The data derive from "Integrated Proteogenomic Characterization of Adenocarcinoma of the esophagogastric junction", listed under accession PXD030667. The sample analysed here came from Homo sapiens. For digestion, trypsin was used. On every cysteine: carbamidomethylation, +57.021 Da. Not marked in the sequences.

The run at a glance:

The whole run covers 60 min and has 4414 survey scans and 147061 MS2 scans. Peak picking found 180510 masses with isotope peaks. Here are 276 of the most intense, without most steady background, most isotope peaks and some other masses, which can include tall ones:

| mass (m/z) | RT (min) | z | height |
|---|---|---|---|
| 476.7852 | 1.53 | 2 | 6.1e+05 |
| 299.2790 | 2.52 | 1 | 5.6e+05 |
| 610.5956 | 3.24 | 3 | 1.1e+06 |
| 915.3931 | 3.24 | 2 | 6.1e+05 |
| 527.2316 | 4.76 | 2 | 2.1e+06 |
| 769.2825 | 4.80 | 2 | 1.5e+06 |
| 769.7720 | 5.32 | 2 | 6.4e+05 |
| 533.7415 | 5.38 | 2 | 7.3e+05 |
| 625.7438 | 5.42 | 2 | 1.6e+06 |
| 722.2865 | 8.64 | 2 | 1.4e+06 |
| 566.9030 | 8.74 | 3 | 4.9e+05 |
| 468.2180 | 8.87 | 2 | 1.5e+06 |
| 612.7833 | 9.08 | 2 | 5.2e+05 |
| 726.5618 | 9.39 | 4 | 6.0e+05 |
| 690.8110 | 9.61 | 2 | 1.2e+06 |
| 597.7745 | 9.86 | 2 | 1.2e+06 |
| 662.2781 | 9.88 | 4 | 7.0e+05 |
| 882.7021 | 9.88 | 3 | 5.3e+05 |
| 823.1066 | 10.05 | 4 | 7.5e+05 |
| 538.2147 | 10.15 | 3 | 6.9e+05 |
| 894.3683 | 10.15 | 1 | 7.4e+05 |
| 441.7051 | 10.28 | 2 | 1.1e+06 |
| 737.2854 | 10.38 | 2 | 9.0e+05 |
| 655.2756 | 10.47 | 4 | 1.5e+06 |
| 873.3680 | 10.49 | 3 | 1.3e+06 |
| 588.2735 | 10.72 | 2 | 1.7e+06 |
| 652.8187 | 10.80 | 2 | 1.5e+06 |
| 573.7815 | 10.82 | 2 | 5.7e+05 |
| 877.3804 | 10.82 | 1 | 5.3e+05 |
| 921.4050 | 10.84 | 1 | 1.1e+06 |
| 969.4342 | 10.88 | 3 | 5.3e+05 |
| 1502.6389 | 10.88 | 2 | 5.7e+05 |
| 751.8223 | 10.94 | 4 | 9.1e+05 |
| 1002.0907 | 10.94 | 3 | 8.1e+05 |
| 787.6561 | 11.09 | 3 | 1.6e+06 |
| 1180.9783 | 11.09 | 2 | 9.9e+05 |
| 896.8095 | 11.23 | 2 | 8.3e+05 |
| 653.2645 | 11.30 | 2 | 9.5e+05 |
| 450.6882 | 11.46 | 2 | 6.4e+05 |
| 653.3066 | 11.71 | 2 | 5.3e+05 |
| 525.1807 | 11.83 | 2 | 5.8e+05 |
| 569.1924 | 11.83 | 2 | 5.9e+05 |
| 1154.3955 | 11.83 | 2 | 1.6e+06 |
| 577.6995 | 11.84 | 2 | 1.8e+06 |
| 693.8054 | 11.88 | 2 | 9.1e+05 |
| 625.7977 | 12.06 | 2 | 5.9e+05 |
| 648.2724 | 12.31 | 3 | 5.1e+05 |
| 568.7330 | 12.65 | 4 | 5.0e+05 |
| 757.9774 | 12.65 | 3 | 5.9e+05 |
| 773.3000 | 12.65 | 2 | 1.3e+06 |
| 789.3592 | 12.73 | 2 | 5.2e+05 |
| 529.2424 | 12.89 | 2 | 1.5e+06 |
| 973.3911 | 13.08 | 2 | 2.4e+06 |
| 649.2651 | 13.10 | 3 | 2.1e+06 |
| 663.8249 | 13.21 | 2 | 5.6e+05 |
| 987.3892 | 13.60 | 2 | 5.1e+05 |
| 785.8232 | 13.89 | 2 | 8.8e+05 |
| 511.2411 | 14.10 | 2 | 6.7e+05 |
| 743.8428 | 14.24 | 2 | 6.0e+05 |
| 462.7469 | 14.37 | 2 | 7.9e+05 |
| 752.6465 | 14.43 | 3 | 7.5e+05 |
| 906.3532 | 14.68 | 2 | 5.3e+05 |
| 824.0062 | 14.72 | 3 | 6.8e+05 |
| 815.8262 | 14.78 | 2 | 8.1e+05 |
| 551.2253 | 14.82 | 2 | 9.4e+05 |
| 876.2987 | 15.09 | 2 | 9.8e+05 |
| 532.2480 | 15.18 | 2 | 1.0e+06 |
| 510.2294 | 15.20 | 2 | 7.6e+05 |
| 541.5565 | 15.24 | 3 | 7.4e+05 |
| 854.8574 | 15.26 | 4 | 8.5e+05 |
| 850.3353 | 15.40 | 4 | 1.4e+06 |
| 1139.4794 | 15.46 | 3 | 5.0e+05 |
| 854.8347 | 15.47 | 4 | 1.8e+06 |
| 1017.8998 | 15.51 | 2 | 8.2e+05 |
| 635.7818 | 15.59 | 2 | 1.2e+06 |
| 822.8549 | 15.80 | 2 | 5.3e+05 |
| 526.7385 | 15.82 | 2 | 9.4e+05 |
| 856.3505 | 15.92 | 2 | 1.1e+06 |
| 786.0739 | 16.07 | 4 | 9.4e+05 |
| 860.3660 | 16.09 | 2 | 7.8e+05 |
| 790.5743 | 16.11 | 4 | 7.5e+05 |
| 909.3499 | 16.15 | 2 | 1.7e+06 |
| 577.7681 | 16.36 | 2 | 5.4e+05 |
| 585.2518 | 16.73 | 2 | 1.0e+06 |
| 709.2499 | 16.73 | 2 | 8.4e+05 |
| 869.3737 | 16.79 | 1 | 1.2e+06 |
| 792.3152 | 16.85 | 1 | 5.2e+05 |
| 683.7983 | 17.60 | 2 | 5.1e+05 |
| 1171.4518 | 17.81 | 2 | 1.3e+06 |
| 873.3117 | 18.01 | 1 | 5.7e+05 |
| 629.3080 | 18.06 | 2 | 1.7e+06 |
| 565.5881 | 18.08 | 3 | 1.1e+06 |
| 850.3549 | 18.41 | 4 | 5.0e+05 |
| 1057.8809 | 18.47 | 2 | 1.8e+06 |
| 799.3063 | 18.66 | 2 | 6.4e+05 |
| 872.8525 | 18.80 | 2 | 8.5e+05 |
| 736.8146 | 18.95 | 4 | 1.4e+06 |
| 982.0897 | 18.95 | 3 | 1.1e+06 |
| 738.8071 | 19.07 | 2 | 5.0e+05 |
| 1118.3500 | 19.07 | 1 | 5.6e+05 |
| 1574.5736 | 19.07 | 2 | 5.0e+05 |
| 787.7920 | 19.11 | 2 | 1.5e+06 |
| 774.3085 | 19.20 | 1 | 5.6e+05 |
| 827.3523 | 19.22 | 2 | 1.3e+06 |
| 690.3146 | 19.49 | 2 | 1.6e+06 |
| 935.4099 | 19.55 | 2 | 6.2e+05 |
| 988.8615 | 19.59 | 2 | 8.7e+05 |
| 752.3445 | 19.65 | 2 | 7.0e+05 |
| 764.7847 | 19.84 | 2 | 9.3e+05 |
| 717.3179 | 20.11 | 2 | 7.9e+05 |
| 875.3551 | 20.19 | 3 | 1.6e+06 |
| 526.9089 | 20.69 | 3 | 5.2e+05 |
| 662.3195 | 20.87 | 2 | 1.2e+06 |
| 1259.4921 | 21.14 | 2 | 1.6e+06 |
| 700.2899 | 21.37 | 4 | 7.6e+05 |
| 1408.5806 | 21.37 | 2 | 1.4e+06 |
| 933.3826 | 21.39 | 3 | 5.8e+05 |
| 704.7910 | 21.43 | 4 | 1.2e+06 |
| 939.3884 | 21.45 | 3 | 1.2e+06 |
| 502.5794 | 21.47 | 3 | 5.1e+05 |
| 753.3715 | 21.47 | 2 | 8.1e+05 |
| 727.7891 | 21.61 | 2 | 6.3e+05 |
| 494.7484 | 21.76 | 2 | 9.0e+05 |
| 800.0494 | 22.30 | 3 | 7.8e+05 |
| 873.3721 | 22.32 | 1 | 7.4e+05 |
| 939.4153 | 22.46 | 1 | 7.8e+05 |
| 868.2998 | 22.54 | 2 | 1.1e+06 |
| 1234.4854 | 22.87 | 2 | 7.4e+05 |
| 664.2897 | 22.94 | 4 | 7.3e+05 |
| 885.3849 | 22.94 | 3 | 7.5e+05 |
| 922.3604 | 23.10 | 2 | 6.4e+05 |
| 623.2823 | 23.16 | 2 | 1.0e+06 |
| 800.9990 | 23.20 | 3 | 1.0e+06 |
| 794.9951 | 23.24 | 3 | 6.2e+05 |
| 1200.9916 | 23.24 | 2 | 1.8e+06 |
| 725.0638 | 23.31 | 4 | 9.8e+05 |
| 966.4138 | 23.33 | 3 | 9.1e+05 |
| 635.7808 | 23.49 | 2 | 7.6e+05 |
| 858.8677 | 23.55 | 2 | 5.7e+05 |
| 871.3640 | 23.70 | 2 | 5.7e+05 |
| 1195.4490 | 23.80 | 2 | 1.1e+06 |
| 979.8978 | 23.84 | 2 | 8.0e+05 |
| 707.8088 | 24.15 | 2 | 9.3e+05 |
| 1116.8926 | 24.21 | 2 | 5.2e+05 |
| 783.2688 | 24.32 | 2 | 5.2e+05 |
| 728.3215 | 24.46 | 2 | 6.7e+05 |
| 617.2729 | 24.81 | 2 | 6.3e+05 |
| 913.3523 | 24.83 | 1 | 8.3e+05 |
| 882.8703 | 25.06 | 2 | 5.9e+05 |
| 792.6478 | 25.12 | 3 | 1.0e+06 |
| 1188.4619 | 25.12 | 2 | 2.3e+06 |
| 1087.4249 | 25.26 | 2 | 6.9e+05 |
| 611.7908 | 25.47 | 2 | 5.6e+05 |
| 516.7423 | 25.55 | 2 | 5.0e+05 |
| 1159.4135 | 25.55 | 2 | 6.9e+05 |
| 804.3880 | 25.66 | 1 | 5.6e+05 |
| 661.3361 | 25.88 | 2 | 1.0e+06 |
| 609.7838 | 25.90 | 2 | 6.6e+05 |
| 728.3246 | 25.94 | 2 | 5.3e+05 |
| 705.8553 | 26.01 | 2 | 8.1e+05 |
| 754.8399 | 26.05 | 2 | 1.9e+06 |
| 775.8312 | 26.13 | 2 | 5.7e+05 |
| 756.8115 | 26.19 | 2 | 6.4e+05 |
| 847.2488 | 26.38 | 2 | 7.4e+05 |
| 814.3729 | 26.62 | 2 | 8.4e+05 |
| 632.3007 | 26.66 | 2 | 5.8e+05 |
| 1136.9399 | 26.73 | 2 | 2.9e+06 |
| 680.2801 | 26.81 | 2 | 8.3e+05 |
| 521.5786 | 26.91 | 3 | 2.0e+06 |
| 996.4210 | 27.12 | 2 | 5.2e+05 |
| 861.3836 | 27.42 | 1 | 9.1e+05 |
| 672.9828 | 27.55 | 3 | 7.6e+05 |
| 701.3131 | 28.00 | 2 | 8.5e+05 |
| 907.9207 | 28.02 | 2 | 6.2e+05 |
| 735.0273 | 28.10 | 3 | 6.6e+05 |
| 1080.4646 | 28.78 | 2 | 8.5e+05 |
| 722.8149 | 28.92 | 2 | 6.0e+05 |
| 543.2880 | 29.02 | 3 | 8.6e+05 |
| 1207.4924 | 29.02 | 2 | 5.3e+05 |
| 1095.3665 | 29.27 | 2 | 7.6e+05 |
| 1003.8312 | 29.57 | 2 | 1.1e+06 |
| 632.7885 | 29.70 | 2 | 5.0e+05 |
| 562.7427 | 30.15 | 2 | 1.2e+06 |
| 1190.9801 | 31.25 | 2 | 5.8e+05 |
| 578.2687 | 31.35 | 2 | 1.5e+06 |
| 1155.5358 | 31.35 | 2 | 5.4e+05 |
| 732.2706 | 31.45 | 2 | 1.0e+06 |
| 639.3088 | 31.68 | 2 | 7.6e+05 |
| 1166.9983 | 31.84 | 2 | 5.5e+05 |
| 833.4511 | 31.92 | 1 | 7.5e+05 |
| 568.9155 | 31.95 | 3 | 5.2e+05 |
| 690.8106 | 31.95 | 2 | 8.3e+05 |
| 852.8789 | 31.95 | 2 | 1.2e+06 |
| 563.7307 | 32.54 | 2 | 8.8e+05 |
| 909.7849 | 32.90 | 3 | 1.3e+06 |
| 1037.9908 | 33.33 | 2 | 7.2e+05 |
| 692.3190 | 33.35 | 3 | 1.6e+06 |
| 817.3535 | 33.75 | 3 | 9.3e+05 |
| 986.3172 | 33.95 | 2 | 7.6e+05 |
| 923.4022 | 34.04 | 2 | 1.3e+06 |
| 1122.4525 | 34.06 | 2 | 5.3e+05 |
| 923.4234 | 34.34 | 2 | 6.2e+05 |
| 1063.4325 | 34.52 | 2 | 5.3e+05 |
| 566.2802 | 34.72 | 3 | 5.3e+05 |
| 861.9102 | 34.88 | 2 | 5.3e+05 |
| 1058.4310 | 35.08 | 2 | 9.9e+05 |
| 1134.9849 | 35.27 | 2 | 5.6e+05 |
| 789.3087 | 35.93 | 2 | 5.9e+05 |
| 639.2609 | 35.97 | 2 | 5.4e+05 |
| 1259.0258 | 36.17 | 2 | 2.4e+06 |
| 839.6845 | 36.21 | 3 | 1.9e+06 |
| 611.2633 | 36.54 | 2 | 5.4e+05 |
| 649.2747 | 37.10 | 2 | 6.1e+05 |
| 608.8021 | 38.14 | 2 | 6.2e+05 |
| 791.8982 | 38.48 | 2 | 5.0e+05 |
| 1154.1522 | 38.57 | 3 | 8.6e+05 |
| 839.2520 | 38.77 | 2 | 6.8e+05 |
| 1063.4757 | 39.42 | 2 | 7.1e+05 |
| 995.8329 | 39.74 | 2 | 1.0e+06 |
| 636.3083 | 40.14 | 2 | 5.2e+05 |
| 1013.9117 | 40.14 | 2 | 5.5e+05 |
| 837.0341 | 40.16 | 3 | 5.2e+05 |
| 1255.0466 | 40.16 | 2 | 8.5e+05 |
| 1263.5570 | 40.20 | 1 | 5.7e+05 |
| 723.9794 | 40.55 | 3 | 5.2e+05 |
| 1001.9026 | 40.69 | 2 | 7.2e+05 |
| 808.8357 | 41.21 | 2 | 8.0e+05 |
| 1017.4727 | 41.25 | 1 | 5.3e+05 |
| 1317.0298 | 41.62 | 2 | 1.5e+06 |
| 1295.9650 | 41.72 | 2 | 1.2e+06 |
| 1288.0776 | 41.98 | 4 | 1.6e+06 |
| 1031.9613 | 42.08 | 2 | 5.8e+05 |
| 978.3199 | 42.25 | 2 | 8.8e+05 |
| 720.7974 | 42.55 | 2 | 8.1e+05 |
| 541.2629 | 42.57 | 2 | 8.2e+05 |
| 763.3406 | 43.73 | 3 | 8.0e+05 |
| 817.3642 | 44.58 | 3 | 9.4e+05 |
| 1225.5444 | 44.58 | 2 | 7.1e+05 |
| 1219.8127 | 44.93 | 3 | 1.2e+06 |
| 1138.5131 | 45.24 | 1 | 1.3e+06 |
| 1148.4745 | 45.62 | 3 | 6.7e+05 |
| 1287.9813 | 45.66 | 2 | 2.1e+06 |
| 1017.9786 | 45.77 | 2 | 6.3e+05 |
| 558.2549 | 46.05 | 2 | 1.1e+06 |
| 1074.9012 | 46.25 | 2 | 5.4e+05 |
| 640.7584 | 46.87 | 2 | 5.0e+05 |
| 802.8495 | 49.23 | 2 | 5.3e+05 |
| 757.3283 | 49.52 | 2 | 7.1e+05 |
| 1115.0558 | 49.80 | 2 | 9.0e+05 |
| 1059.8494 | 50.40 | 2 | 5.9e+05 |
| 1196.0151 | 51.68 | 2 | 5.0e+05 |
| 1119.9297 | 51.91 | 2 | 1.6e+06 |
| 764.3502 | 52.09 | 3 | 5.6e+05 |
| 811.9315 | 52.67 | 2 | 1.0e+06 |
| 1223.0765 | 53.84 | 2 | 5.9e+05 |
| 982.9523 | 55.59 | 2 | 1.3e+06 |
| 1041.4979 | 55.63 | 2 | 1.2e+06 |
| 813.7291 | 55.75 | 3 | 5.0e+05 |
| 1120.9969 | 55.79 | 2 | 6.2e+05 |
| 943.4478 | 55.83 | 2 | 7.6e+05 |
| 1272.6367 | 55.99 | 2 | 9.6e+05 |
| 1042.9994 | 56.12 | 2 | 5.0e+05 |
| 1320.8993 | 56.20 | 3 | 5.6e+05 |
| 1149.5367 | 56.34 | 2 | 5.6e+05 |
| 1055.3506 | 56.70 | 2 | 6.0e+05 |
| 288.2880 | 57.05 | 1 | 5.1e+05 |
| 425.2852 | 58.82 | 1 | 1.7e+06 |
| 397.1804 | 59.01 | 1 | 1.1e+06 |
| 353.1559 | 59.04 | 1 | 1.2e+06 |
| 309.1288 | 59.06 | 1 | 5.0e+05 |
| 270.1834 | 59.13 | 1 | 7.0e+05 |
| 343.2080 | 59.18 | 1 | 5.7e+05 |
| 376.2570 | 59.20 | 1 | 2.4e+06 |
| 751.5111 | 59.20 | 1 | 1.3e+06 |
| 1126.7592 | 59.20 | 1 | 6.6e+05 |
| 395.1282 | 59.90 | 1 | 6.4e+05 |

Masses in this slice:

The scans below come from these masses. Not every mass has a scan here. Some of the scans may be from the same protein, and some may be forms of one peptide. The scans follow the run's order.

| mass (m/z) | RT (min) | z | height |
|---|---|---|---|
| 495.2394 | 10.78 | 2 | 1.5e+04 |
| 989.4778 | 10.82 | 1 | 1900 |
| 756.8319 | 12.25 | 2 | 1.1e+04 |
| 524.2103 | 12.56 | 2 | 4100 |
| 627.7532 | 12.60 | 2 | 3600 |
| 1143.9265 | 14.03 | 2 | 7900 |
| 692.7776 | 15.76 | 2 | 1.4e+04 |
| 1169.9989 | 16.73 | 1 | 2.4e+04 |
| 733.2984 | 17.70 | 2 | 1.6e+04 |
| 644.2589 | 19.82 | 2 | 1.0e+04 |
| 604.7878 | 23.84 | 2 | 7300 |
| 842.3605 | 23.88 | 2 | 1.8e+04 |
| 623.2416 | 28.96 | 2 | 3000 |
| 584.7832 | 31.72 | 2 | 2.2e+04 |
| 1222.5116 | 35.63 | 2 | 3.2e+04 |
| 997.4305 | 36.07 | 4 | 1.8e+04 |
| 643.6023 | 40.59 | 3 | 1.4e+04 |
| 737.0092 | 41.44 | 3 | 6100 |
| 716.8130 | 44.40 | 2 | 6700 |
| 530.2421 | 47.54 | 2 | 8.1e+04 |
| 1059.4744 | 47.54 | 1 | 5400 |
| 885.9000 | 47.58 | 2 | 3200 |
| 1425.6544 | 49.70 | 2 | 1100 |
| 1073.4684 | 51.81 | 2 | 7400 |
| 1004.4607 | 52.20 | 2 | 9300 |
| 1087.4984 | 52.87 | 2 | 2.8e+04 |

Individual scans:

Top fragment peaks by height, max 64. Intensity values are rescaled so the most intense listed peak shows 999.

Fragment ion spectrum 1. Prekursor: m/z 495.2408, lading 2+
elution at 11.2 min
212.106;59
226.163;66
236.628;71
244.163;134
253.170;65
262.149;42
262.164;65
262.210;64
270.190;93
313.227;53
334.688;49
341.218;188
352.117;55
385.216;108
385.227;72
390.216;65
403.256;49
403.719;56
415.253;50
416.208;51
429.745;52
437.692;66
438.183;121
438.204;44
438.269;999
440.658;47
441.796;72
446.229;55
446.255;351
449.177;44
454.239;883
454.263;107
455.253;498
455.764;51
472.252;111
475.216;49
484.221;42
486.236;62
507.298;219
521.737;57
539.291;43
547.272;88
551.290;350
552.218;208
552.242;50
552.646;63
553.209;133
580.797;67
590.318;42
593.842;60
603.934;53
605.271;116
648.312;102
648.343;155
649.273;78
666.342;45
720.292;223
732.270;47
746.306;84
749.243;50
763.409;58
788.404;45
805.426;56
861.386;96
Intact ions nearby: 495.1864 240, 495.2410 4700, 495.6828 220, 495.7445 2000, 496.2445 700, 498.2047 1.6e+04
Possible sequences:
1. LRDS[Phospho]PPPK	99%
Protein: Serine/threonine-protein kinase PAK 6 (PAK6, Q9NQU5)
Assigned peaks: 244.163 (y2), 253.170 (b2-NH3), 270.190 (b2), 341.218 (y3), 385.216 (b3), 438.269 (y4), 446.255 (precursor-H3PO4^2), 454.239 (b4-H3PO4), 486.236 (precursor-H2O^2), 507.298 (y5-H3PO4), 551.290 (b5-H3PO4), 552.218 (b4), 605.271 (y5), 648.343 (b6-H3PO4), 649.273 (b5), 720.292 (y6)

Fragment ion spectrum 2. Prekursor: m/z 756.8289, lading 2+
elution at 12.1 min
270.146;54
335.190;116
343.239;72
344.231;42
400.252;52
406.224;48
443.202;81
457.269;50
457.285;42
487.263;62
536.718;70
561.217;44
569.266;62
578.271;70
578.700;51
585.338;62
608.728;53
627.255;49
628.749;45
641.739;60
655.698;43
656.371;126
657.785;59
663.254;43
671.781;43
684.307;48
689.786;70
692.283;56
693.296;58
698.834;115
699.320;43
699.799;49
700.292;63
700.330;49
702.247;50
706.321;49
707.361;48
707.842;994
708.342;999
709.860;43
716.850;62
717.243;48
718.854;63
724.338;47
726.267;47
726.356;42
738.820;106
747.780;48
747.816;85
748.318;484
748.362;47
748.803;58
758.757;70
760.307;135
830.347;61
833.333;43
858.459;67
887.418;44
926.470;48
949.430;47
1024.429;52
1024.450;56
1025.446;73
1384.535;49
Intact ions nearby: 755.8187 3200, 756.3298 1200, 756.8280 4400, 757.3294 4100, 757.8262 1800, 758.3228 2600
Possible sequences:
1. KMNDSNS[Phospho]AGAGGPVK	60%
2. KMNDS[Phospho]NSAGAGGPVK	35%
Protein: Ras-related protein Rab-8B (RAB8B, Q92930)
Assigned peaks, assuming the first: 343.239 (y3), 400.252 (y4), 457.269 (y5), 536.718 (b12-H3PO4^2), 578.271 (y13-H3PO4^2), 585.338 (y7), 627.255 (y13^2), 656.371 (y8), 707.842 (precursor-H3PO4^2), 708.342 (precursor-H3PO4^2 13C), 747.816 (precursor-H2O^2), 748.318 (precursor-NH3^2), 830.347 (b8-H3PO4), 926.470 (y11-H3PO4), 1024.450 (y11), 1384.535 (y14)

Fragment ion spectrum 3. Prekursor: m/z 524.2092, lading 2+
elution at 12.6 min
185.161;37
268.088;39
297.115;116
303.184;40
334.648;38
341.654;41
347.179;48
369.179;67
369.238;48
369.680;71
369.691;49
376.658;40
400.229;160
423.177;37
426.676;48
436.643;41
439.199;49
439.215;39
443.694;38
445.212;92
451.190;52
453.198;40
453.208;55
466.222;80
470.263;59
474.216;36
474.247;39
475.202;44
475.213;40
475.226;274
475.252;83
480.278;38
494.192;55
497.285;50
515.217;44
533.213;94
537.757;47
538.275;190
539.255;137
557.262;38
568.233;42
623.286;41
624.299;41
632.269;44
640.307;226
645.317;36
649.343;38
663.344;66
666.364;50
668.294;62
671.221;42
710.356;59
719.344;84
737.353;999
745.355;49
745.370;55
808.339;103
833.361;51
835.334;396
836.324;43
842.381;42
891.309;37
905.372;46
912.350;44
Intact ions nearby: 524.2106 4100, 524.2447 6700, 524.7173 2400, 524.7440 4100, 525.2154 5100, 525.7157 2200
Possible sequences:
1. [Gln->pyro-Glu]-QQGPSS[Phospho]PQR	65%
2. [Gln->pyro-Glu]-QQGPS[Phospho]SPQR	20%
Protein: Mitogen-activated protein kinase-binding protein 1 (MAPKBP1, O60336)
Assigned peaks, assuming the first: 297.115 (b3), 400.229 (y3), 475.226 (precursor-H3PO4^2), 515.217 (precursor-H2O^2), 710.356 (y7-H3PO4), 808.339 (y7)

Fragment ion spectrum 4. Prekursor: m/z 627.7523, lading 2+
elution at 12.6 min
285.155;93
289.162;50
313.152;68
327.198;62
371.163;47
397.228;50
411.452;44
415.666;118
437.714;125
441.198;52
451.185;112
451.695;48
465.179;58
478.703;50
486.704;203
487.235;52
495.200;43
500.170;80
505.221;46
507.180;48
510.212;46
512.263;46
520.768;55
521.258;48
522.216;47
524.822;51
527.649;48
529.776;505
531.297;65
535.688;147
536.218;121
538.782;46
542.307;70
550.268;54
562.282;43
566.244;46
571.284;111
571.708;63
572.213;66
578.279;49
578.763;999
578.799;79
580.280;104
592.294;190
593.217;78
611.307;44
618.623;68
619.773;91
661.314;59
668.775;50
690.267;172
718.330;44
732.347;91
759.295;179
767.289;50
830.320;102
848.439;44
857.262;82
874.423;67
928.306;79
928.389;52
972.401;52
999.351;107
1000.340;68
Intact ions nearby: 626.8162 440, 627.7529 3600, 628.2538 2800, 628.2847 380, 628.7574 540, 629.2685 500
Possible sequences:
1. LAAAAS[Phospho]PHS[Phospho]GGR	99%
Protein: Pericentrin (PCNT, O95613)
Assigned peaks: 285.155 (int(AAAA)), 289.162 (y3), 327.198 (b4), 415.666 (y8-H3PO4^2), 451.185 (y9-H3PO4^2), 486.704 (y10-H3PO4^2), 500.170 (y9^2), 522.216 (y11-H3PO4^2), 535.688 (y10^2), 578.763 (precursor-H3PO4^2), 592.294 (y6-H3PO4), 593.217 (y5), 690.267 (y6), 759.295 (y7-H3PO4), 830.320 (y8-H3PO4), 857.262 (y7), 928.306 (y8), 972.401 (y10-H3PO4), 999.351 (y9)

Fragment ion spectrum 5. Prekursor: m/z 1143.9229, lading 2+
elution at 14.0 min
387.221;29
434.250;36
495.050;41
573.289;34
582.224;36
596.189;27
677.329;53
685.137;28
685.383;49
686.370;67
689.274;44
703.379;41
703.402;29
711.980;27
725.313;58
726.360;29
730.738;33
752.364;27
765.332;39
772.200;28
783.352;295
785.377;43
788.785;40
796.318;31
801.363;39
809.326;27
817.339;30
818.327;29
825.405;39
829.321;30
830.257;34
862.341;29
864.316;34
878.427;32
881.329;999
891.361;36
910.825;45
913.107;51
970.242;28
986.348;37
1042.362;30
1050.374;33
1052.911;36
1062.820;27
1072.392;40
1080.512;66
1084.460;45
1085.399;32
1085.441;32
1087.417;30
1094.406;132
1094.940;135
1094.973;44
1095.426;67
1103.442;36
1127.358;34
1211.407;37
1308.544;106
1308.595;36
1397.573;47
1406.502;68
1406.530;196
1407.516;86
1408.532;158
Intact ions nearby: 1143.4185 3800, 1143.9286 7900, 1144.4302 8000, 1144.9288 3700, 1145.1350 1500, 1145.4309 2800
Possible sequences: unidentified

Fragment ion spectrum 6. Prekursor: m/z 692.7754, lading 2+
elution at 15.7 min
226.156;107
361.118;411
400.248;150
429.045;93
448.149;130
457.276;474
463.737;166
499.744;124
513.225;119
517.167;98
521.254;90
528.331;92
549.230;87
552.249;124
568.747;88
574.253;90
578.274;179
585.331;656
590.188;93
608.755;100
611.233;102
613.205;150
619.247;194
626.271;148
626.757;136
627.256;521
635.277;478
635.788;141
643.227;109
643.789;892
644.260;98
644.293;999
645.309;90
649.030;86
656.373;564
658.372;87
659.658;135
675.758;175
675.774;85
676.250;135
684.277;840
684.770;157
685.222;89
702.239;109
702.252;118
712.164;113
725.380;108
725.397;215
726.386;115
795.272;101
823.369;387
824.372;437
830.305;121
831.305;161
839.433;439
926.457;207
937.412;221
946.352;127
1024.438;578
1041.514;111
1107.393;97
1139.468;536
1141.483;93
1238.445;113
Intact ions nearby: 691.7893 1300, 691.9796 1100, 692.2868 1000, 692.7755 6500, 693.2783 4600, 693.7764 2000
Possible sequences:
1. MNDSNS[Phospho]AGAGGPVK	99%
Protein: Ras-related protein Rab-8B (RAB8B, Q92930)
Assigned peaks: 361.118 (b3), 400.248 (y4), 448.149 (b4), 457.276 (y5), 463.737 (y11-H3PO4^2), 521.254 (y12-H3PO4^2), 578.274 (y13-H3PO4^2), 585.331 (y7), 627.256 (y13^2), 643.789 (precursor-H3PO4^2), 644.293 (precursor-H3PO4^2 13C), 656.373 (y8), 684.277 (precursor-NH3^2), 702.252 (b7-H3PO4), 712.164 (b6-NH3), 725.397 (y9-H3PO4), 823.369 (y9), 830.305 (b9-H3PO4), 839.433 (y10-H3PO4), 926.457 (y11-H3PO4), 937.412 (y10), 1024.438 (y11), 1139.468 (y12), 1238.445 (b13)

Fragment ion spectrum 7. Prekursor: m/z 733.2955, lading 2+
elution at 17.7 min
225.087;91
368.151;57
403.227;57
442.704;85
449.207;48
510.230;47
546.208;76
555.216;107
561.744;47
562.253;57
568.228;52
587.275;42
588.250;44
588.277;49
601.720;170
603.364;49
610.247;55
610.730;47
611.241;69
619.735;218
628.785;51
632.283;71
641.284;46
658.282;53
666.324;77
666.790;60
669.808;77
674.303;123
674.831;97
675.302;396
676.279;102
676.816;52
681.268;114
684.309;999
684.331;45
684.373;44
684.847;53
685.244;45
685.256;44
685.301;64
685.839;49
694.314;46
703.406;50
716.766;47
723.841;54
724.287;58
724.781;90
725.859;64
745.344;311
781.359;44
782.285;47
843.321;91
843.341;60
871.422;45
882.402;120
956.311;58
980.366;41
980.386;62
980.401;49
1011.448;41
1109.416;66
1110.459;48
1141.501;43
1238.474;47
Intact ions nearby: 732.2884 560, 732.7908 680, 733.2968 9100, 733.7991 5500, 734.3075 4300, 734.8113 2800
Possible sequences:
1. NIEEHASS[Phospho]DVER	95%
Protein: Ras-related protein Rab-8B (RAB8B, Q92930)
Assigned peaks: 403.227 (y3), 546.208 (y9-H2O^2), 555.216 (y9^2), 587.275 (y5-H3PO4), 610.730 (y10-H2O^2), 619.735 (y10^2), 666.324 (a6), 674.303 (y6-H3PO4), 676.279 (y11^2), 684.309 (precursor-H3PO4^2), 685.256 (y5), 694.314 (b6), 724.287 (precursor-H2O^2), 724.781 (precursor-NH3^2), 745.344 (y7-H3PO4), 781.359 (b7), 843.321 (y7), 882.402 (y8-H3PO4), 980.386 (y8), 1011.448 (y9-H3PO4), 1109.416 (y9), 1238.474 (y10)

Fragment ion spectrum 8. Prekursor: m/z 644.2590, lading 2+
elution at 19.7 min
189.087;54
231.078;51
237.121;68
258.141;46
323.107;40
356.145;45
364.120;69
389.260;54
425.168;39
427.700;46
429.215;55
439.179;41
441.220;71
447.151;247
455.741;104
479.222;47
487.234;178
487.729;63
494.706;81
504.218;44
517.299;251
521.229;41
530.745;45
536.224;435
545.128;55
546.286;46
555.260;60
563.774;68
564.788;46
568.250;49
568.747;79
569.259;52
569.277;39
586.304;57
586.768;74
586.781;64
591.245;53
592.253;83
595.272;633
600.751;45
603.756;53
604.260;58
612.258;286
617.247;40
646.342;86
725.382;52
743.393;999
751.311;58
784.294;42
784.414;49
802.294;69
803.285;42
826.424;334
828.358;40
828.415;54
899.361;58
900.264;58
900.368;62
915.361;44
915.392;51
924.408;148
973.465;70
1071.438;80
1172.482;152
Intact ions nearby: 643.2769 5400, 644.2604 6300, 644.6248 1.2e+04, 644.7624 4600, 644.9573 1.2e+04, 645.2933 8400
Possible sequences:
1. SEM[Oxidation]T[Phospho]PEELQK	99%
Protein: Small nuclear ribonucleoprotein Sm D2 (SNRPD2, P62316)
Assigned peaks: 189.087 (a2), 258.141 (y2-NH3), 356.145 (int(PEE)), 364.120 (b3), 447.151 (b4-H3PO4), 487.234 (y8-H3PO4^2), 517.299 (y4), 536.224 (y8^2), 545.128 (b4), 568.747 (y9-CH4SO^2), 595.272 (precursor-H3PO4^2), 600.751 (y9^2), 646.342 (y5), 725.382 (y6-H2O), 743.393 (y6), 802.294 (b7-H3PO4), 826.424 (y7-H3PO4), 900.264 (b7), 915.392 (b8-H3PO4), 924.408 (y7), 973.465 (y8-H3PO4), 1071.438 (y8)

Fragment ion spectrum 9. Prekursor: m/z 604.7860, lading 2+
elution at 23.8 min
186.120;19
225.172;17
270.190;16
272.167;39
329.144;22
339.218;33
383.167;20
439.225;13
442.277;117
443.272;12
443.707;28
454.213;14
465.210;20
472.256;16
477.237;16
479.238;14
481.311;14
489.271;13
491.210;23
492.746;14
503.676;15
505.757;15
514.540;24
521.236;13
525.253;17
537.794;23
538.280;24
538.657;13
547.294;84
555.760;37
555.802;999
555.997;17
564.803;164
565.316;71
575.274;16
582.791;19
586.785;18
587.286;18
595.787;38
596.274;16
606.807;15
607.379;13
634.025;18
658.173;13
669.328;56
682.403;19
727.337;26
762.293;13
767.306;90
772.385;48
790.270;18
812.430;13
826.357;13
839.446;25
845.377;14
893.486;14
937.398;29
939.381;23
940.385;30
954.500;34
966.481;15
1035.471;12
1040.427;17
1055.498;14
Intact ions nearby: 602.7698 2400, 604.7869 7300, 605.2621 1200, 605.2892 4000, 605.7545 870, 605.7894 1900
Possible sequences:
1. RLS[Phospho]NTDGLPR	98%
Protein: Alpha-mannosidase 2C1 (MAN2C1, Q9NTJ4)
Assigned peaks: 270.190 (b2), 272.167 (y2), 339.218 (b3-H3PO4), 442.277 (y4), 555.802 (precursor-H3PO4^2), 595.787 (precursor-H2O^2), 596.274 (precursor-NH3^2), 669.328 (b6-H3PO4), 767.306 (b6), 772.385 (y7), 839.446 (b8-H3PO4), 937.398 (b8), 939.381 (y8), 954.500 (y9-H3PO4)

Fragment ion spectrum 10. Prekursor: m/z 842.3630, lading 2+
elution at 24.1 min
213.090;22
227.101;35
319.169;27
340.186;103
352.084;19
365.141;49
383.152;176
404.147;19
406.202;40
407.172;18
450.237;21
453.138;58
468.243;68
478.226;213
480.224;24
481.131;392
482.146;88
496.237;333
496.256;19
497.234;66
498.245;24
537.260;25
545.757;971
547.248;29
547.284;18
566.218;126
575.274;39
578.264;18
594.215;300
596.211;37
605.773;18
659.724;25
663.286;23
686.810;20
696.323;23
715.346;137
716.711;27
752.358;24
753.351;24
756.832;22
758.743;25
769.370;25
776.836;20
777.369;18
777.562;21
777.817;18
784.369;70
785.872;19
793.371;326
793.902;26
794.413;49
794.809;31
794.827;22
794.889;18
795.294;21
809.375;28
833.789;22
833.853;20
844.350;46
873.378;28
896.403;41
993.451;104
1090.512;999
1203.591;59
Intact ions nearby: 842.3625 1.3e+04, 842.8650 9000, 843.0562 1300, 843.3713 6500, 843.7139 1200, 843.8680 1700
Possible sequences:
1. SS[Phospho]PELPPSGGSTTSGSR	70%
2. S[Phospho]SPELPPSGGSTTSGSR	30%
Protein: Calcium release-activated calcium channel protein 1 (ORAI1, Q96D31)
Assigned peaks, assuming the first: 227.101 (int(PE)), 319.169 (y3), 340.186 (int(PEL)), 352.084 (b3), 383.152 (b4-H3PO4), 406.202 (y4), 453.138 (a4), 481.131 (b4), 496.237 (b5-H3PO4), 497.234 (y11^2), 545.757 (y12^2), 566.218 (a5), 594.215 (b5), 715.346 (y15^2), 752.358 (y8), 777.369 (b8-H3PO4), 793.371 (precursor-H3PO4^2), 809.375 (y9), 833.853 (precursor-NH3^2), 896.403 (y10), 993.451 (y11), 1090.512 (y12), 1203.591 (y13)

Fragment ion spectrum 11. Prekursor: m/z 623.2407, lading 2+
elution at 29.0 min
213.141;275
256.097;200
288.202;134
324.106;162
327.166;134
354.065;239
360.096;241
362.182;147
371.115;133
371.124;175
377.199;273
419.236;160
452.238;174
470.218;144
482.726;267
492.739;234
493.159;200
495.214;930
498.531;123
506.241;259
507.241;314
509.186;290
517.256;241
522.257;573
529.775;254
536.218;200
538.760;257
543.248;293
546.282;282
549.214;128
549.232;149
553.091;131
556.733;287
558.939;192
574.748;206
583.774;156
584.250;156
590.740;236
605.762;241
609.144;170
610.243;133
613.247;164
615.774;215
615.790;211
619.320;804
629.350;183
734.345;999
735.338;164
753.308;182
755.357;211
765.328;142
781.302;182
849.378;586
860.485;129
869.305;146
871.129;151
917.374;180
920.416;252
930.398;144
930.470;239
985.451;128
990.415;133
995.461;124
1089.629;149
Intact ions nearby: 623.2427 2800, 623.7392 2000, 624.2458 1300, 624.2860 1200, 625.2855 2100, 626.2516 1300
Possible sequences:
1. AS[Phospho]SADDIEAMR	60%
2. ASS[Phospho]ADDIEAMR	40%
Protein: Voltage-gated inwardly rectifying potassium channel KCNH2 (KCNH2, Q12809)
Assigned peaks, assuming the first: 377.199 (y3), 495.214 (y9-H2O^2), 506.241 (y4), 619.320 (y5), 734.345 (y6), 849.378 (y7), 869.305 (b8), 920.416 (y8), 990.415 (y9-NH3)

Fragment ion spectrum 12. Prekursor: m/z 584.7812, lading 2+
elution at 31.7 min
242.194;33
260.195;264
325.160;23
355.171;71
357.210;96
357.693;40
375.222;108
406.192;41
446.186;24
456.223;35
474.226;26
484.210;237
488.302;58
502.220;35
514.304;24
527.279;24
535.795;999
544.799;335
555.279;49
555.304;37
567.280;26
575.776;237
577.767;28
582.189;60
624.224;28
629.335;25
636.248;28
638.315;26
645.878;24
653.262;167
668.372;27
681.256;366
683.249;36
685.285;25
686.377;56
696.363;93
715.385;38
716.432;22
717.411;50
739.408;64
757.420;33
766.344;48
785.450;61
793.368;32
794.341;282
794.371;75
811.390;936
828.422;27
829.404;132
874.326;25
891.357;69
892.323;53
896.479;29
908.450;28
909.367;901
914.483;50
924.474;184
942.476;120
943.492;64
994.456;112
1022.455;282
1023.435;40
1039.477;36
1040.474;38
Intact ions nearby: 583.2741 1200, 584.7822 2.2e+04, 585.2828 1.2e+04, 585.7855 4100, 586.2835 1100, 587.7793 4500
Possible sequences:
1. RES[Phospho]EVLDLK	99%
Protein: Pericentrin (PCNT, O95613)
Assigned peaks: 260.195 (y2), 355.171 (b3-H3PO4), 357.210 (y3-H2O), 375.222 (y3), 446.186 (b7-H2O^2), 484.210 (b4-H3PO4), 488.302 (y4), 535.795 (precursor-H3PO4^2), 575.776 (precursor-H2O^2), 582.189 (b4), 653.262 (a5), 681.256 (b5), 696.363 (b6-H3PO4), 766.344 (a6), 794.341 (b6), 811.390 (b7-H3PO4), 891.357 (b7-H2O), 909.367 (b7), 914.483 (y8-H3PO4), 924.474 (b8-H3PO4), 994.456 (a8), 1022.455 (b8)

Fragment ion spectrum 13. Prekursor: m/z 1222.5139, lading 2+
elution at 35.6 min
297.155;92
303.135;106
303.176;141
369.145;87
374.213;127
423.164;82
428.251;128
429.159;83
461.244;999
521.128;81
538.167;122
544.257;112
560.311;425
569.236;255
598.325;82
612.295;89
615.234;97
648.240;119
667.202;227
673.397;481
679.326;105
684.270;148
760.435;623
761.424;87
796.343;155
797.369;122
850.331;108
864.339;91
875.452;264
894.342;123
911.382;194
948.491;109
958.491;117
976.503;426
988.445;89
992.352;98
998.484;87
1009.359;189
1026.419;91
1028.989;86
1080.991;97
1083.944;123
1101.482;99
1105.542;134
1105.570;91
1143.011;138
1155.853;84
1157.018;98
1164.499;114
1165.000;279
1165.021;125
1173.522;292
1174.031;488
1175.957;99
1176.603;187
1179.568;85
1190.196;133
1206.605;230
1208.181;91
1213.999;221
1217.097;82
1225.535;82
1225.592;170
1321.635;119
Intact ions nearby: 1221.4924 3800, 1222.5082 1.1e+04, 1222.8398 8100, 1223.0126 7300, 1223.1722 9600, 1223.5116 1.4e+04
Possible sequences:
1. AGGGS[Phospho]QENLDNDTETDSLVSAQR	99%
Protein: Segment polarity protein dishevelled homolog DVL-3 (DVL3, Q92997)
Assigned peaks: 303.176 (y2), 374.213 (y3), 461.244 (y4), 538.167 (b6), 560.311 (y5), 569.236 (b7-H3PO4), 667.202 (b7), 673.397 (y6), 760.435 (y7), 796.343 (b9-H3PO4), 875.452 (y8), 894.342 (b9), 911.382 (b10-H3PO4), 958.491 (y9-H2O), 976.503 (y9), 992.352 (b10-NH3), 1009.359 (b10), 1080.991 (y20-H3PO4^2), 1101.482 (y19^2), 1105.542 (y10), 1173.522 (precursor-H3PO4^2), 1174.031 (precursor-H3PO4^2 13C), 1206.605 (y11), 1213.999 (precursor-NH3^2), 1321.635 (y12)

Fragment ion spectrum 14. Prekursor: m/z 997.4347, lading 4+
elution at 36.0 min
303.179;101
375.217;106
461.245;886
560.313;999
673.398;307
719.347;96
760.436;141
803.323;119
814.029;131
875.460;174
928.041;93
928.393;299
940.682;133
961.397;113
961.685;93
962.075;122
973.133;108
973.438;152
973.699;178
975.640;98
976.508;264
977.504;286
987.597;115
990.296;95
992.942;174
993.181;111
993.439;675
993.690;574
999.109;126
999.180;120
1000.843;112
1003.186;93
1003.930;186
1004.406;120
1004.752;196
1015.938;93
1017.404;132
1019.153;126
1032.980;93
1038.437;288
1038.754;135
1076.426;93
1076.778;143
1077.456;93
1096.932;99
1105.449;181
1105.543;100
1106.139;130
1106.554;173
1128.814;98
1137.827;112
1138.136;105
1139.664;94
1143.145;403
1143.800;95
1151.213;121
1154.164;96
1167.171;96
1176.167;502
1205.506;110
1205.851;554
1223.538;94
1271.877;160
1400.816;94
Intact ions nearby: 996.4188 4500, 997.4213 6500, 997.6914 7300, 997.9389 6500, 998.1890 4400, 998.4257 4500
Possible sequences:
1. T[Phospho]GGIGDSRPPSFHPHAGGGSQENLDNDTETDSLVSAQR	20%
2. TGGIGDS[Phospho]RPPSFHPHAGGGSQENLDNDTETDSLVSAQR	20%
3. TGGIGDSRPPS[Phospho]FHPHAGGGSQENLDNDTETDSLVSAQR	10%
Protein: Segment polarity protein dishevelled homolog DVL-3 (DVL3, Q92997), if the peptide is right
Assigned peaks, assuming the first: 303.179 (y2), 461.245 (y4), 560.313 (y5), 673.398 (y6), 760.436 (y7), 875.460 (y8), 961.397 (b28^3), 976.508 (y9), 977.504 (y9 13C), 992.942 (precursor-H2O^4), 993.181 (precursor-NH3^4), 1004.406 (b29^3), 1105.449 (b11), 1105.543 (y10), 1143.145 (b33^3), 1176.167 (b34^3)

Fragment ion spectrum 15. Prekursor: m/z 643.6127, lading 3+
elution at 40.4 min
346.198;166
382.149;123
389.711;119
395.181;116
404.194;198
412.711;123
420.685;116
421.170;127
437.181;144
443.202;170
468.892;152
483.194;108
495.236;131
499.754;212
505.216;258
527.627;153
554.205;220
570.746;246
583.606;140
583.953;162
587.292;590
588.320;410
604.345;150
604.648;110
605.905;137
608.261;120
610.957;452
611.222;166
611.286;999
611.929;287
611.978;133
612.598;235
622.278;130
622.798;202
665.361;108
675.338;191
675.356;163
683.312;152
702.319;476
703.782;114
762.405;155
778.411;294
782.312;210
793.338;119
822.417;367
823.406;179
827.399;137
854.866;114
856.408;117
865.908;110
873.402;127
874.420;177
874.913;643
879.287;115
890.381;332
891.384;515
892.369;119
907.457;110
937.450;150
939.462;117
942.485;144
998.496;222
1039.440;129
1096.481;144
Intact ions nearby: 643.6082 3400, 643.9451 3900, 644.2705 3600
Possible sequences:
1. S[Phospho]HKDDSELDFSALCPK	80%
2. SHKDDS[Phospho]ELDFSALCPK	5%
Protein: Reticulophagy regulator 1 (RETREG1, Q9H6L5)
Assigned peaks, assuming the first: 404.194 (y3), 505.216 (b9-H3PO4^2), 554.205 (b9^2), 588.320 (y5), 610.957 (precursor-H3PO4^3), 675.356 (y6), 822.417 (y7), 879.287 (b7), 937.450 (y8)

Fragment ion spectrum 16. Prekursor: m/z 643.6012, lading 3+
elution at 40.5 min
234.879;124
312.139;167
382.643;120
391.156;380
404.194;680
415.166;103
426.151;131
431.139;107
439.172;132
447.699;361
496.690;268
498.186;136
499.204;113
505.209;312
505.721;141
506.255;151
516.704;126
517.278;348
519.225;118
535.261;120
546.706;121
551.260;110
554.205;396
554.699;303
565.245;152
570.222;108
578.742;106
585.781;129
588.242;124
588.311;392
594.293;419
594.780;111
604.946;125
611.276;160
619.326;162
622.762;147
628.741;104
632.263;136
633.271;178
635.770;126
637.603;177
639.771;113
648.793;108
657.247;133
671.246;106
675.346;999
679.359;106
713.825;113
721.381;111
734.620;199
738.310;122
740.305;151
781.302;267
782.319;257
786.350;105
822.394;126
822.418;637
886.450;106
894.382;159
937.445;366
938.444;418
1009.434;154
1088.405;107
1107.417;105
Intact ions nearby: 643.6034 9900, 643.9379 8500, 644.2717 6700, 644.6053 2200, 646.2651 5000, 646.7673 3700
Possible sequences:
1. S[Phospho]HKDDSELDFSALCPK	90%
2. SHKDDS[Phospho]ELDFSALCPK	5%
Protein: Reticulophagy regulator 1 (RETREG1, Q9H6L5)
Assigned peaks, assuming the first: 391.156 (b7-H3PO4^2), 404.194 (y3), 431.139 (b7-H2O^2), 447.699 (b8-H3PO4^2), 496.690 (b8^2), 505.209 (b9-H3PO4^2), 517.278 (y4), 554.205 (b9^2), 565.245 (b5-H3PO4), 578.742 (b10-H3PO4^2), 588.311 (y5), 637.603 (precursor-H2O^3), 671.246 (b11^2), 675.346 (y6), 740.305 (y13-NH3^2), 781.302 (b7-H3PO4), 822.418 (y7), 894.382 (b8-H3PO4), 937.445 (y8), 938.444 (y8 13C), 1009.434 (b9-H3PO4), 1107.417 (b9)

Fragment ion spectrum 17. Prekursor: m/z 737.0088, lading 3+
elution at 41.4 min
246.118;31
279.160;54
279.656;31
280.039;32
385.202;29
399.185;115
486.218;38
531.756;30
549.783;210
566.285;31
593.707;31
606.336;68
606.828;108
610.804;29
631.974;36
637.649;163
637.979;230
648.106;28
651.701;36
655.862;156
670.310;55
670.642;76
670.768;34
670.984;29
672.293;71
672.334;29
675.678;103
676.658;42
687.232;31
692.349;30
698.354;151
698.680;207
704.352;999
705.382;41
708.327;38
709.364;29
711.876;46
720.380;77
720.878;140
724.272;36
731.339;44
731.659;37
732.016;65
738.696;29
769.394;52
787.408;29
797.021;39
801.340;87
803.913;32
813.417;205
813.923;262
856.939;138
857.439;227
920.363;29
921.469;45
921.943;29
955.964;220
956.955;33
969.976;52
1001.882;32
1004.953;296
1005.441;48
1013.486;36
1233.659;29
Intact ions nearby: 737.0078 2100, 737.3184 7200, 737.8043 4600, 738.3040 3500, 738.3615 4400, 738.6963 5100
Possible sequences:
1. SLS[Phospho]ESWEVINSKPDERPR	95%
Protein: Reticulophagy regulator 1 (RETREG1, Q9H6L5)
Assigned peaks: 279.160 (y4^2), 385.202 (y6^2), 399.185 (b4-H3PO4), 486.218 (b5-H3PO4), 549.783 (y9^2), 606.336 (y10^2), 655.862 (y11^2), 670.310 (y16^3), 670.642 (y16^3 13C), 672.293 (b6-H3PO4), 672.334 (y5), 704.352 (precursor-H3PO4^3), 711.876 (y12-NH3^2), 720.380 (y12^2), 731.339 (precursor-NH3^3), 769.394 (y6), 801.340 (b7-H3PO4), 813.417 (y13^2), 813.923 (y13^2 13C), 856.939 (y14^2), 857.439 (y14^2 13C), 921.469 (y15^2), 955.964 (y16-H3PO4^2), 1004.953 (y16^2), 1013.486 (b9-H3PO4)

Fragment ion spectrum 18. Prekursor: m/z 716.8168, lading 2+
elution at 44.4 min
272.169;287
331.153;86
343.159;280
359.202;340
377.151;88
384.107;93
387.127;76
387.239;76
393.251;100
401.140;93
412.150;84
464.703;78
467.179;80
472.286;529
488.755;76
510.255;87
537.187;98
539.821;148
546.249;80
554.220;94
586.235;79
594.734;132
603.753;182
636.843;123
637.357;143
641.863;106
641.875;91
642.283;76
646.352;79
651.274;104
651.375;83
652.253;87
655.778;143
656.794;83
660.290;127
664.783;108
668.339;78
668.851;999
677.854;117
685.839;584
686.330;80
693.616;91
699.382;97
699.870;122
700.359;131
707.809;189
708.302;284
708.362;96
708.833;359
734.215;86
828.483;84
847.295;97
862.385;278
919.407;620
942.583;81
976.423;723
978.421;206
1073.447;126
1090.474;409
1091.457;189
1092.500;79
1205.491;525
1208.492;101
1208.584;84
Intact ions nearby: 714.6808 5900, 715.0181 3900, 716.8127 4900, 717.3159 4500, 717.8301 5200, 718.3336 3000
Possible sequences:
1. NLDNGGFY[Phospho]ISPR	99%
Protein: Tyrosine-protein kinase Lck (LCK, P06239)
Assigned peaks: 272.169 (y2), 343.159 (b3), 359.202 (y3), 472.286 (y4), 554.220 (b6-NH3), 594.734 (y10-NH3^2), 651.274 (y11-NH3^2), 707.809 (precursor-H2O^2), 708.302 (precursor-NH3^2), 862.385 (y6), 919.407 (y7), 976.423 (y8), 1073.447 (y9-NH3), 1090.474 (y9), 1205.491 (y10)

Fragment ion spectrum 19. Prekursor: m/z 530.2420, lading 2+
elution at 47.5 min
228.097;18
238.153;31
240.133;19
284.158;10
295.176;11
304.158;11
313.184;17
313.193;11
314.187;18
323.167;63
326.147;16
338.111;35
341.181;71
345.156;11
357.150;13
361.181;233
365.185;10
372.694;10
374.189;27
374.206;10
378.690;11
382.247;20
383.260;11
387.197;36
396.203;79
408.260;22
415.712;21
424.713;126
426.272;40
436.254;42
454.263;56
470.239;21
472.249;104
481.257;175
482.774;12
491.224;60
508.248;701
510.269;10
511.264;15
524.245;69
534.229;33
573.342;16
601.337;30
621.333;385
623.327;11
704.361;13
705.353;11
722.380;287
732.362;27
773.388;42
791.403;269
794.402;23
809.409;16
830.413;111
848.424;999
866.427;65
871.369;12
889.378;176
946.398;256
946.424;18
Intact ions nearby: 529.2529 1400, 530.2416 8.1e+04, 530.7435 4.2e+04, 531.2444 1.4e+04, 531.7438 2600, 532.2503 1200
Possible sequences:
1. IGS[Phospho]TIFGER	99%
Protein: Pyridoxal phosphate homeostasis protein (PLPBP, O94903)
Assigned peaks: 240.133 (b3-H3PO4), 304.158 (y2), 338.111 (b3), 341.181 (b4-H3PO4), 361.181 (y3), 396.203 (y7-H3PO4^2), 424.713 (y8-H3PO4^2), 454.263 (b5-H3PO4), 481.257 (precursor-H3PO4^2), 491.224 (y4-NH3), 508.248 (y4), 534.229 (b5-H2O), 601.337 (b6-H3PO4), 621.333 (y5), 705.353 (y6-NH3), 722.380 (y6), 791.403 (y7-H3PO4), 848.424 (y8-H3PO4), 871.369 (y7-H2O), 889.378 (y7), 946.398 (y8)

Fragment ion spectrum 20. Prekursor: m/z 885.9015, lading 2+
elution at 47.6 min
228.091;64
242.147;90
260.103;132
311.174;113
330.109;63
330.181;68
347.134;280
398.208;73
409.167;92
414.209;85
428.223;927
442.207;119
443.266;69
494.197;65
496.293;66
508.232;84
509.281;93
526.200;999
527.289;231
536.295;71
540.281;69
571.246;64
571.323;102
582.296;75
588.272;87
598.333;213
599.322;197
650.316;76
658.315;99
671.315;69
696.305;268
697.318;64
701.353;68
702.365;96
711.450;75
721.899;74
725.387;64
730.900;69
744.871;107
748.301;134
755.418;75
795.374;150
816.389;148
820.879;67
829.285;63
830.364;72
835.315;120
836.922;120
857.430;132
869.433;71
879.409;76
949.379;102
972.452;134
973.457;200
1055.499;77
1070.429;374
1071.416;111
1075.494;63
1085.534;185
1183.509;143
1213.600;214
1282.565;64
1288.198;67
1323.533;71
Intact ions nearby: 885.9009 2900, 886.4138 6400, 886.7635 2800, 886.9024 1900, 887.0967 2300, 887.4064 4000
Possible sequences:
1. MQSLQLDCVAVPSS[Phospho]R	65%
2. MQSLQLDCVAVPS[Phospho]SR	35%
Protein: Receptor-interacting serine/threonine-protein kinase 1 (RIPK1, Q13546)
Assigned peaks, assuming the first: 242.147 (int(LQ)), 260.103 (b2), 330.109 (b3-NH3), 347.134 (b3), 428.223 (y4-H3PO4), 442.207 (b4-H2O), 526.200 (y4), 527.289 (y5-H3PO4), 571.246 (b5-NH3), 588.272 (b5), 598.333 (y6-H3PO4), 696.305 (y6), 701.353 (b6), 795.374 (y7), 816.389 (b7), 836.922 (precursor-H3PO4^2), 857.430 (y8-H3PO4), 972.452 (y9-H3PO4), 1070.429 (y9), 1075.494 (b9), 1085.534 (y10-H3PO4), 1183.509 (y10), 1213.600 (y11-H3PO4)

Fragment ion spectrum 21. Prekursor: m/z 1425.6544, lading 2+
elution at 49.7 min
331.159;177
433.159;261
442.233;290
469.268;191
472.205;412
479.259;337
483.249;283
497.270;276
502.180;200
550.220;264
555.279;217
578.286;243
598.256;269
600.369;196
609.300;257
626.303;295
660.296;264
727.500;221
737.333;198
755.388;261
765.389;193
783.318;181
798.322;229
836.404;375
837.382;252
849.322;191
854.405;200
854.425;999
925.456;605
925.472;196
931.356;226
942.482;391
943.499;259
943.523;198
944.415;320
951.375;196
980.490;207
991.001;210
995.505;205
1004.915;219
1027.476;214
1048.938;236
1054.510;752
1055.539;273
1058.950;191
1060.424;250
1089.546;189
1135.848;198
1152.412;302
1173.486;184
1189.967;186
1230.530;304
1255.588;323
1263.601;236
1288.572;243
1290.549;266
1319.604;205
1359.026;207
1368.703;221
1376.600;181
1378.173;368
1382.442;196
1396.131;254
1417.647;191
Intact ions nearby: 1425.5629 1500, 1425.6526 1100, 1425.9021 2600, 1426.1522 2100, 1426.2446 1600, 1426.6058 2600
Possible sequences:
1. APSAGLEEVAQPESVDVITSQSDS[Phospho]PTR	40%
2. APSAGLEEVAQPESVDVITSQSDSPT[Phospho]R	10%
Protein: Actin remodeling regulator NHS (NHS, Q6T4R5), if the peptide is right
Assigned peaks, assuming the first: 442.233 (y4-H3PO4), 479.259 (b6-H2O), 497.270 (b6), 626.303 (b7), 737.333 (b8-H2O), 836.404 (b9-H2O), 854.425 (b9), 925.456 (b10)

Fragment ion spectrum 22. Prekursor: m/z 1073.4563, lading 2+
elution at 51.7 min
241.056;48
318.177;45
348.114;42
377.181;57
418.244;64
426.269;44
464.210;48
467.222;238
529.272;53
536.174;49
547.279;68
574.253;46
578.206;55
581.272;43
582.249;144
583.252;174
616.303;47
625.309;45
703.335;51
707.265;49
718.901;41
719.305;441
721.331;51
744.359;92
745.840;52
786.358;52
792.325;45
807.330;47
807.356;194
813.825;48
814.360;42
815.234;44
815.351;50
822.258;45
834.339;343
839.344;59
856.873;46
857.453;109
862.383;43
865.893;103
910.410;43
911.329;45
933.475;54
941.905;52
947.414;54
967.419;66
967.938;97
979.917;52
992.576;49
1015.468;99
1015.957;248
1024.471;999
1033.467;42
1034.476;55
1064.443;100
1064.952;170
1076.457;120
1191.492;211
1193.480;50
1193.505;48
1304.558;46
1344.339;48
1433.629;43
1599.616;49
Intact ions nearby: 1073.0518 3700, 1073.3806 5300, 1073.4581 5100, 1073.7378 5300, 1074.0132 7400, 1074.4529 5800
Possible sequences:
1. LGFTQS[Phospho]QIDEIDHDYER	99%
Protein: Receptor-interacting serine/threonine-protein kinase 1 (RIPK1, Q13546)
Assigned peaks: 318.177 (b3), 377.181 (int(FTQ)), 467.222 (y3), 529.272 (b5-H2O), 547.279 (b5), 582.249 (y4), 616.303 (b6-H3PO4), 719.305 (y5), 744.359 (b7-H3PO4), 815.351 (y13-H3PO4^2), 834.339 (y6), 857.453 (b8-H3PO4), 947.414 (y7), 1024.471 (precursor-H3PO4^2), 1064.443 (precursor-H2O^2), 1064.952 (precursor-NH3^2), 1076.457 (y8), 1191.492 (y9), 1304.558 (y10), 1599.616 (y12)

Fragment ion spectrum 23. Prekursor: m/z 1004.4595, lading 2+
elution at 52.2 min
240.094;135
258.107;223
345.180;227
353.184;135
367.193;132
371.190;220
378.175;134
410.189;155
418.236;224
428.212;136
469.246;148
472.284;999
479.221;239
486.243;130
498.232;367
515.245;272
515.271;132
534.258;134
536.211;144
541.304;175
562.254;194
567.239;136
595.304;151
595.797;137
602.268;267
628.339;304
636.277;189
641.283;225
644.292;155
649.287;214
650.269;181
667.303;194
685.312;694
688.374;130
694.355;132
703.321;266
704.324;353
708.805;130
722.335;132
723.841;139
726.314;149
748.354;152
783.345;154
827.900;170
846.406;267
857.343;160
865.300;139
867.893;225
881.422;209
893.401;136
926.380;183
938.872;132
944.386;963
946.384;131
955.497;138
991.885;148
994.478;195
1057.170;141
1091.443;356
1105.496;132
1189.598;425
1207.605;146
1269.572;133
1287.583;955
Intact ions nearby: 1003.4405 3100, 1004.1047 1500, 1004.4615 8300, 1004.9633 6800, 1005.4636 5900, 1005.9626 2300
Possible sequences:
1. STSLGSSTPVFSMSS[Phospho]PISR	85%
Protein: Adhesion G protein-coupled receptor F5 (ADGRF5, Q8IZF2)
Assigned peaks: 258.107 (b3-H2O), 371.190 (b4-H2O), 428.212 (b5-H2O), 472.284 (y4), 515.245 (b6-H2O), 541.304 (y5-H3PO4), 595.304 (y11-H3PO4^2), 602.268 (b7-H2O), 628.339 (y6-H3PO4), 644.292 (y11^2), 703.321 (b8-H2O), 726.314 (y6), 846.406 (y8-H3PO4), 857.343 (y7), 926.380 (y8-H2O), 944.386 (y8), 1091.443 (y9), 1189.598 (y11-H3PO4), 1269.572 (y11-H2O), 1287.583 (y11)

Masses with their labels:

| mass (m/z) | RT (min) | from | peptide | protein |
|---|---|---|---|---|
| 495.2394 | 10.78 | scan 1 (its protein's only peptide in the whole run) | LRDS[Phospho]PPPK | PAK6 (rests on one peptide) |
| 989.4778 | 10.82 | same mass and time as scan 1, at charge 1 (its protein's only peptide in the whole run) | LRDS[Phospho]PPPK | PAK6 (rests on one peptide) |
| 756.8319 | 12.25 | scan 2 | KMNDSNS[Phospho]AGAGGPVK (site uncertain) | RAB8B |
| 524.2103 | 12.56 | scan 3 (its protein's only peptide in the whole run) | [Gln->pyro-Glu]-QQGPSS[Phospho]PQR (site uncertain) | MAPKBP1 (rests on one peptide) |
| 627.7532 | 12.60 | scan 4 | LAAAAS[Phospho]PHS[Phospho]GGR | PCNT |
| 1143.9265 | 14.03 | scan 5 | unknown | - |
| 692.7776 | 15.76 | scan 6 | MNDSNS[Phospho]AGAGGPVK | RAB8B |
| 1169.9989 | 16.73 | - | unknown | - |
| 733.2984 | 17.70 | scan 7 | NIEEHASS[Phospho]DVER | RAB8B |
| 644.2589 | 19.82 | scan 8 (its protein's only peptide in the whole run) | SEM[Oxidation]T[Phospho]PEELQK | SNRPD2 (rests on one peptide) |
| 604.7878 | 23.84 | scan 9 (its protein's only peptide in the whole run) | RLS[Phospho]NTDGLPR | MAN2C1 (rests on one peptide) |
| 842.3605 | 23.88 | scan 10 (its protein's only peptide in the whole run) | SS[Phospho]PELPPSGGSTTSGSR (site uncertain) | ORAI1 (rests on one peptide) |
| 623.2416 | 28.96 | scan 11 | AS[Phospho]SADDIEAMR (site uncertain) | KCNH2 |
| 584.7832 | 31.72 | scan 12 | RES[Phospho]EVLDLK | PCNT |
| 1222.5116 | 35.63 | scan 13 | AGGGS[Phospho]QENLDNDTETDSLVSAQR | DVL3 |
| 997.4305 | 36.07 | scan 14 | T[Phospho]GGIGDSRPPSFHPHAGGGSQENLDNDTETDSLVSAQR (only a guess) | DVL3, if the peptide is right |
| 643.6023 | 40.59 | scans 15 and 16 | S[Phospho]HKDDSELDFSALCPK (site uncertain) | RETREG1 |
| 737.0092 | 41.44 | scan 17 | SLS[Phospho]ESWEVINSKPDERPR | RETREG1 |
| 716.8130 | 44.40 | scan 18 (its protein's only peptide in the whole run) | NLDNGGFY[Phospho]ISPR | LCK (rests on one peptide) |
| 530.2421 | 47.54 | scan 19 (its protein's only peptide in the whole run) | IGS[Phospho]TIFGER | PLPBP (rests on one peptide) |
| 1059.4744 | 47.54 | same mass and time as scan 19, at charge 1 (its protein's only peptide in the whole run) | IGS[Phospho]TIFGER | PLPBP (rests on one peptide) |
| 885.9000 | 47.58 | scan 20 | MQSLQLDCVAVPSS[Phospho]R (site uncertain) | RIPK1 |
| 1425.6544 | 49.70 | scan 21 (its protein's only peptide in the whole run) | APSAGLEEVAQPESVDVITSQSDS[Phospho]PTR (only a guess) | NHS, if the peptide is right (rests on one peptide) |
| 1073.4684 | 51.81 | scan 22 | LGFTQS[Phospho]QIDEIDHDYER | RIPK1 |
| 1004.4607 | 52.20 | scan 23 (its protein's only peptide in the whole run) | STSLGSSTPVFSMSS[Phospho]PISR | ADGRF5 (rests on one peptide) |
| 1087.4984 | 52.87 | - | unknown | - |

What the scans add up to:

- Scans 2, 6 and 7: 3 peptides of Ras-related protein Rab-8B (RAB8B, Q92930). These scans cover residues 105-116 and 176-190 of its 207 residues.
- Scans 4 and 12: 2 peptides of Pericentrin (PCNT, O95613). These scans cover residues 1651-1659 and 3269-3280 of its 3336 residues.
- Scans 15, 16 and 17: 2 peptides of Reticulophagy regulator 1 (RETREG1, Q9H6L5). These scans cover residues 149-166 and 276-291 of its 497 residues.
- Scans 20 and 22: 2 peptides of Receptor-interacting serine/threonine-protein kinase 1 (RIPK1, Q13546). These scans cover residues 318-332 and 605-621 of its 671 residues.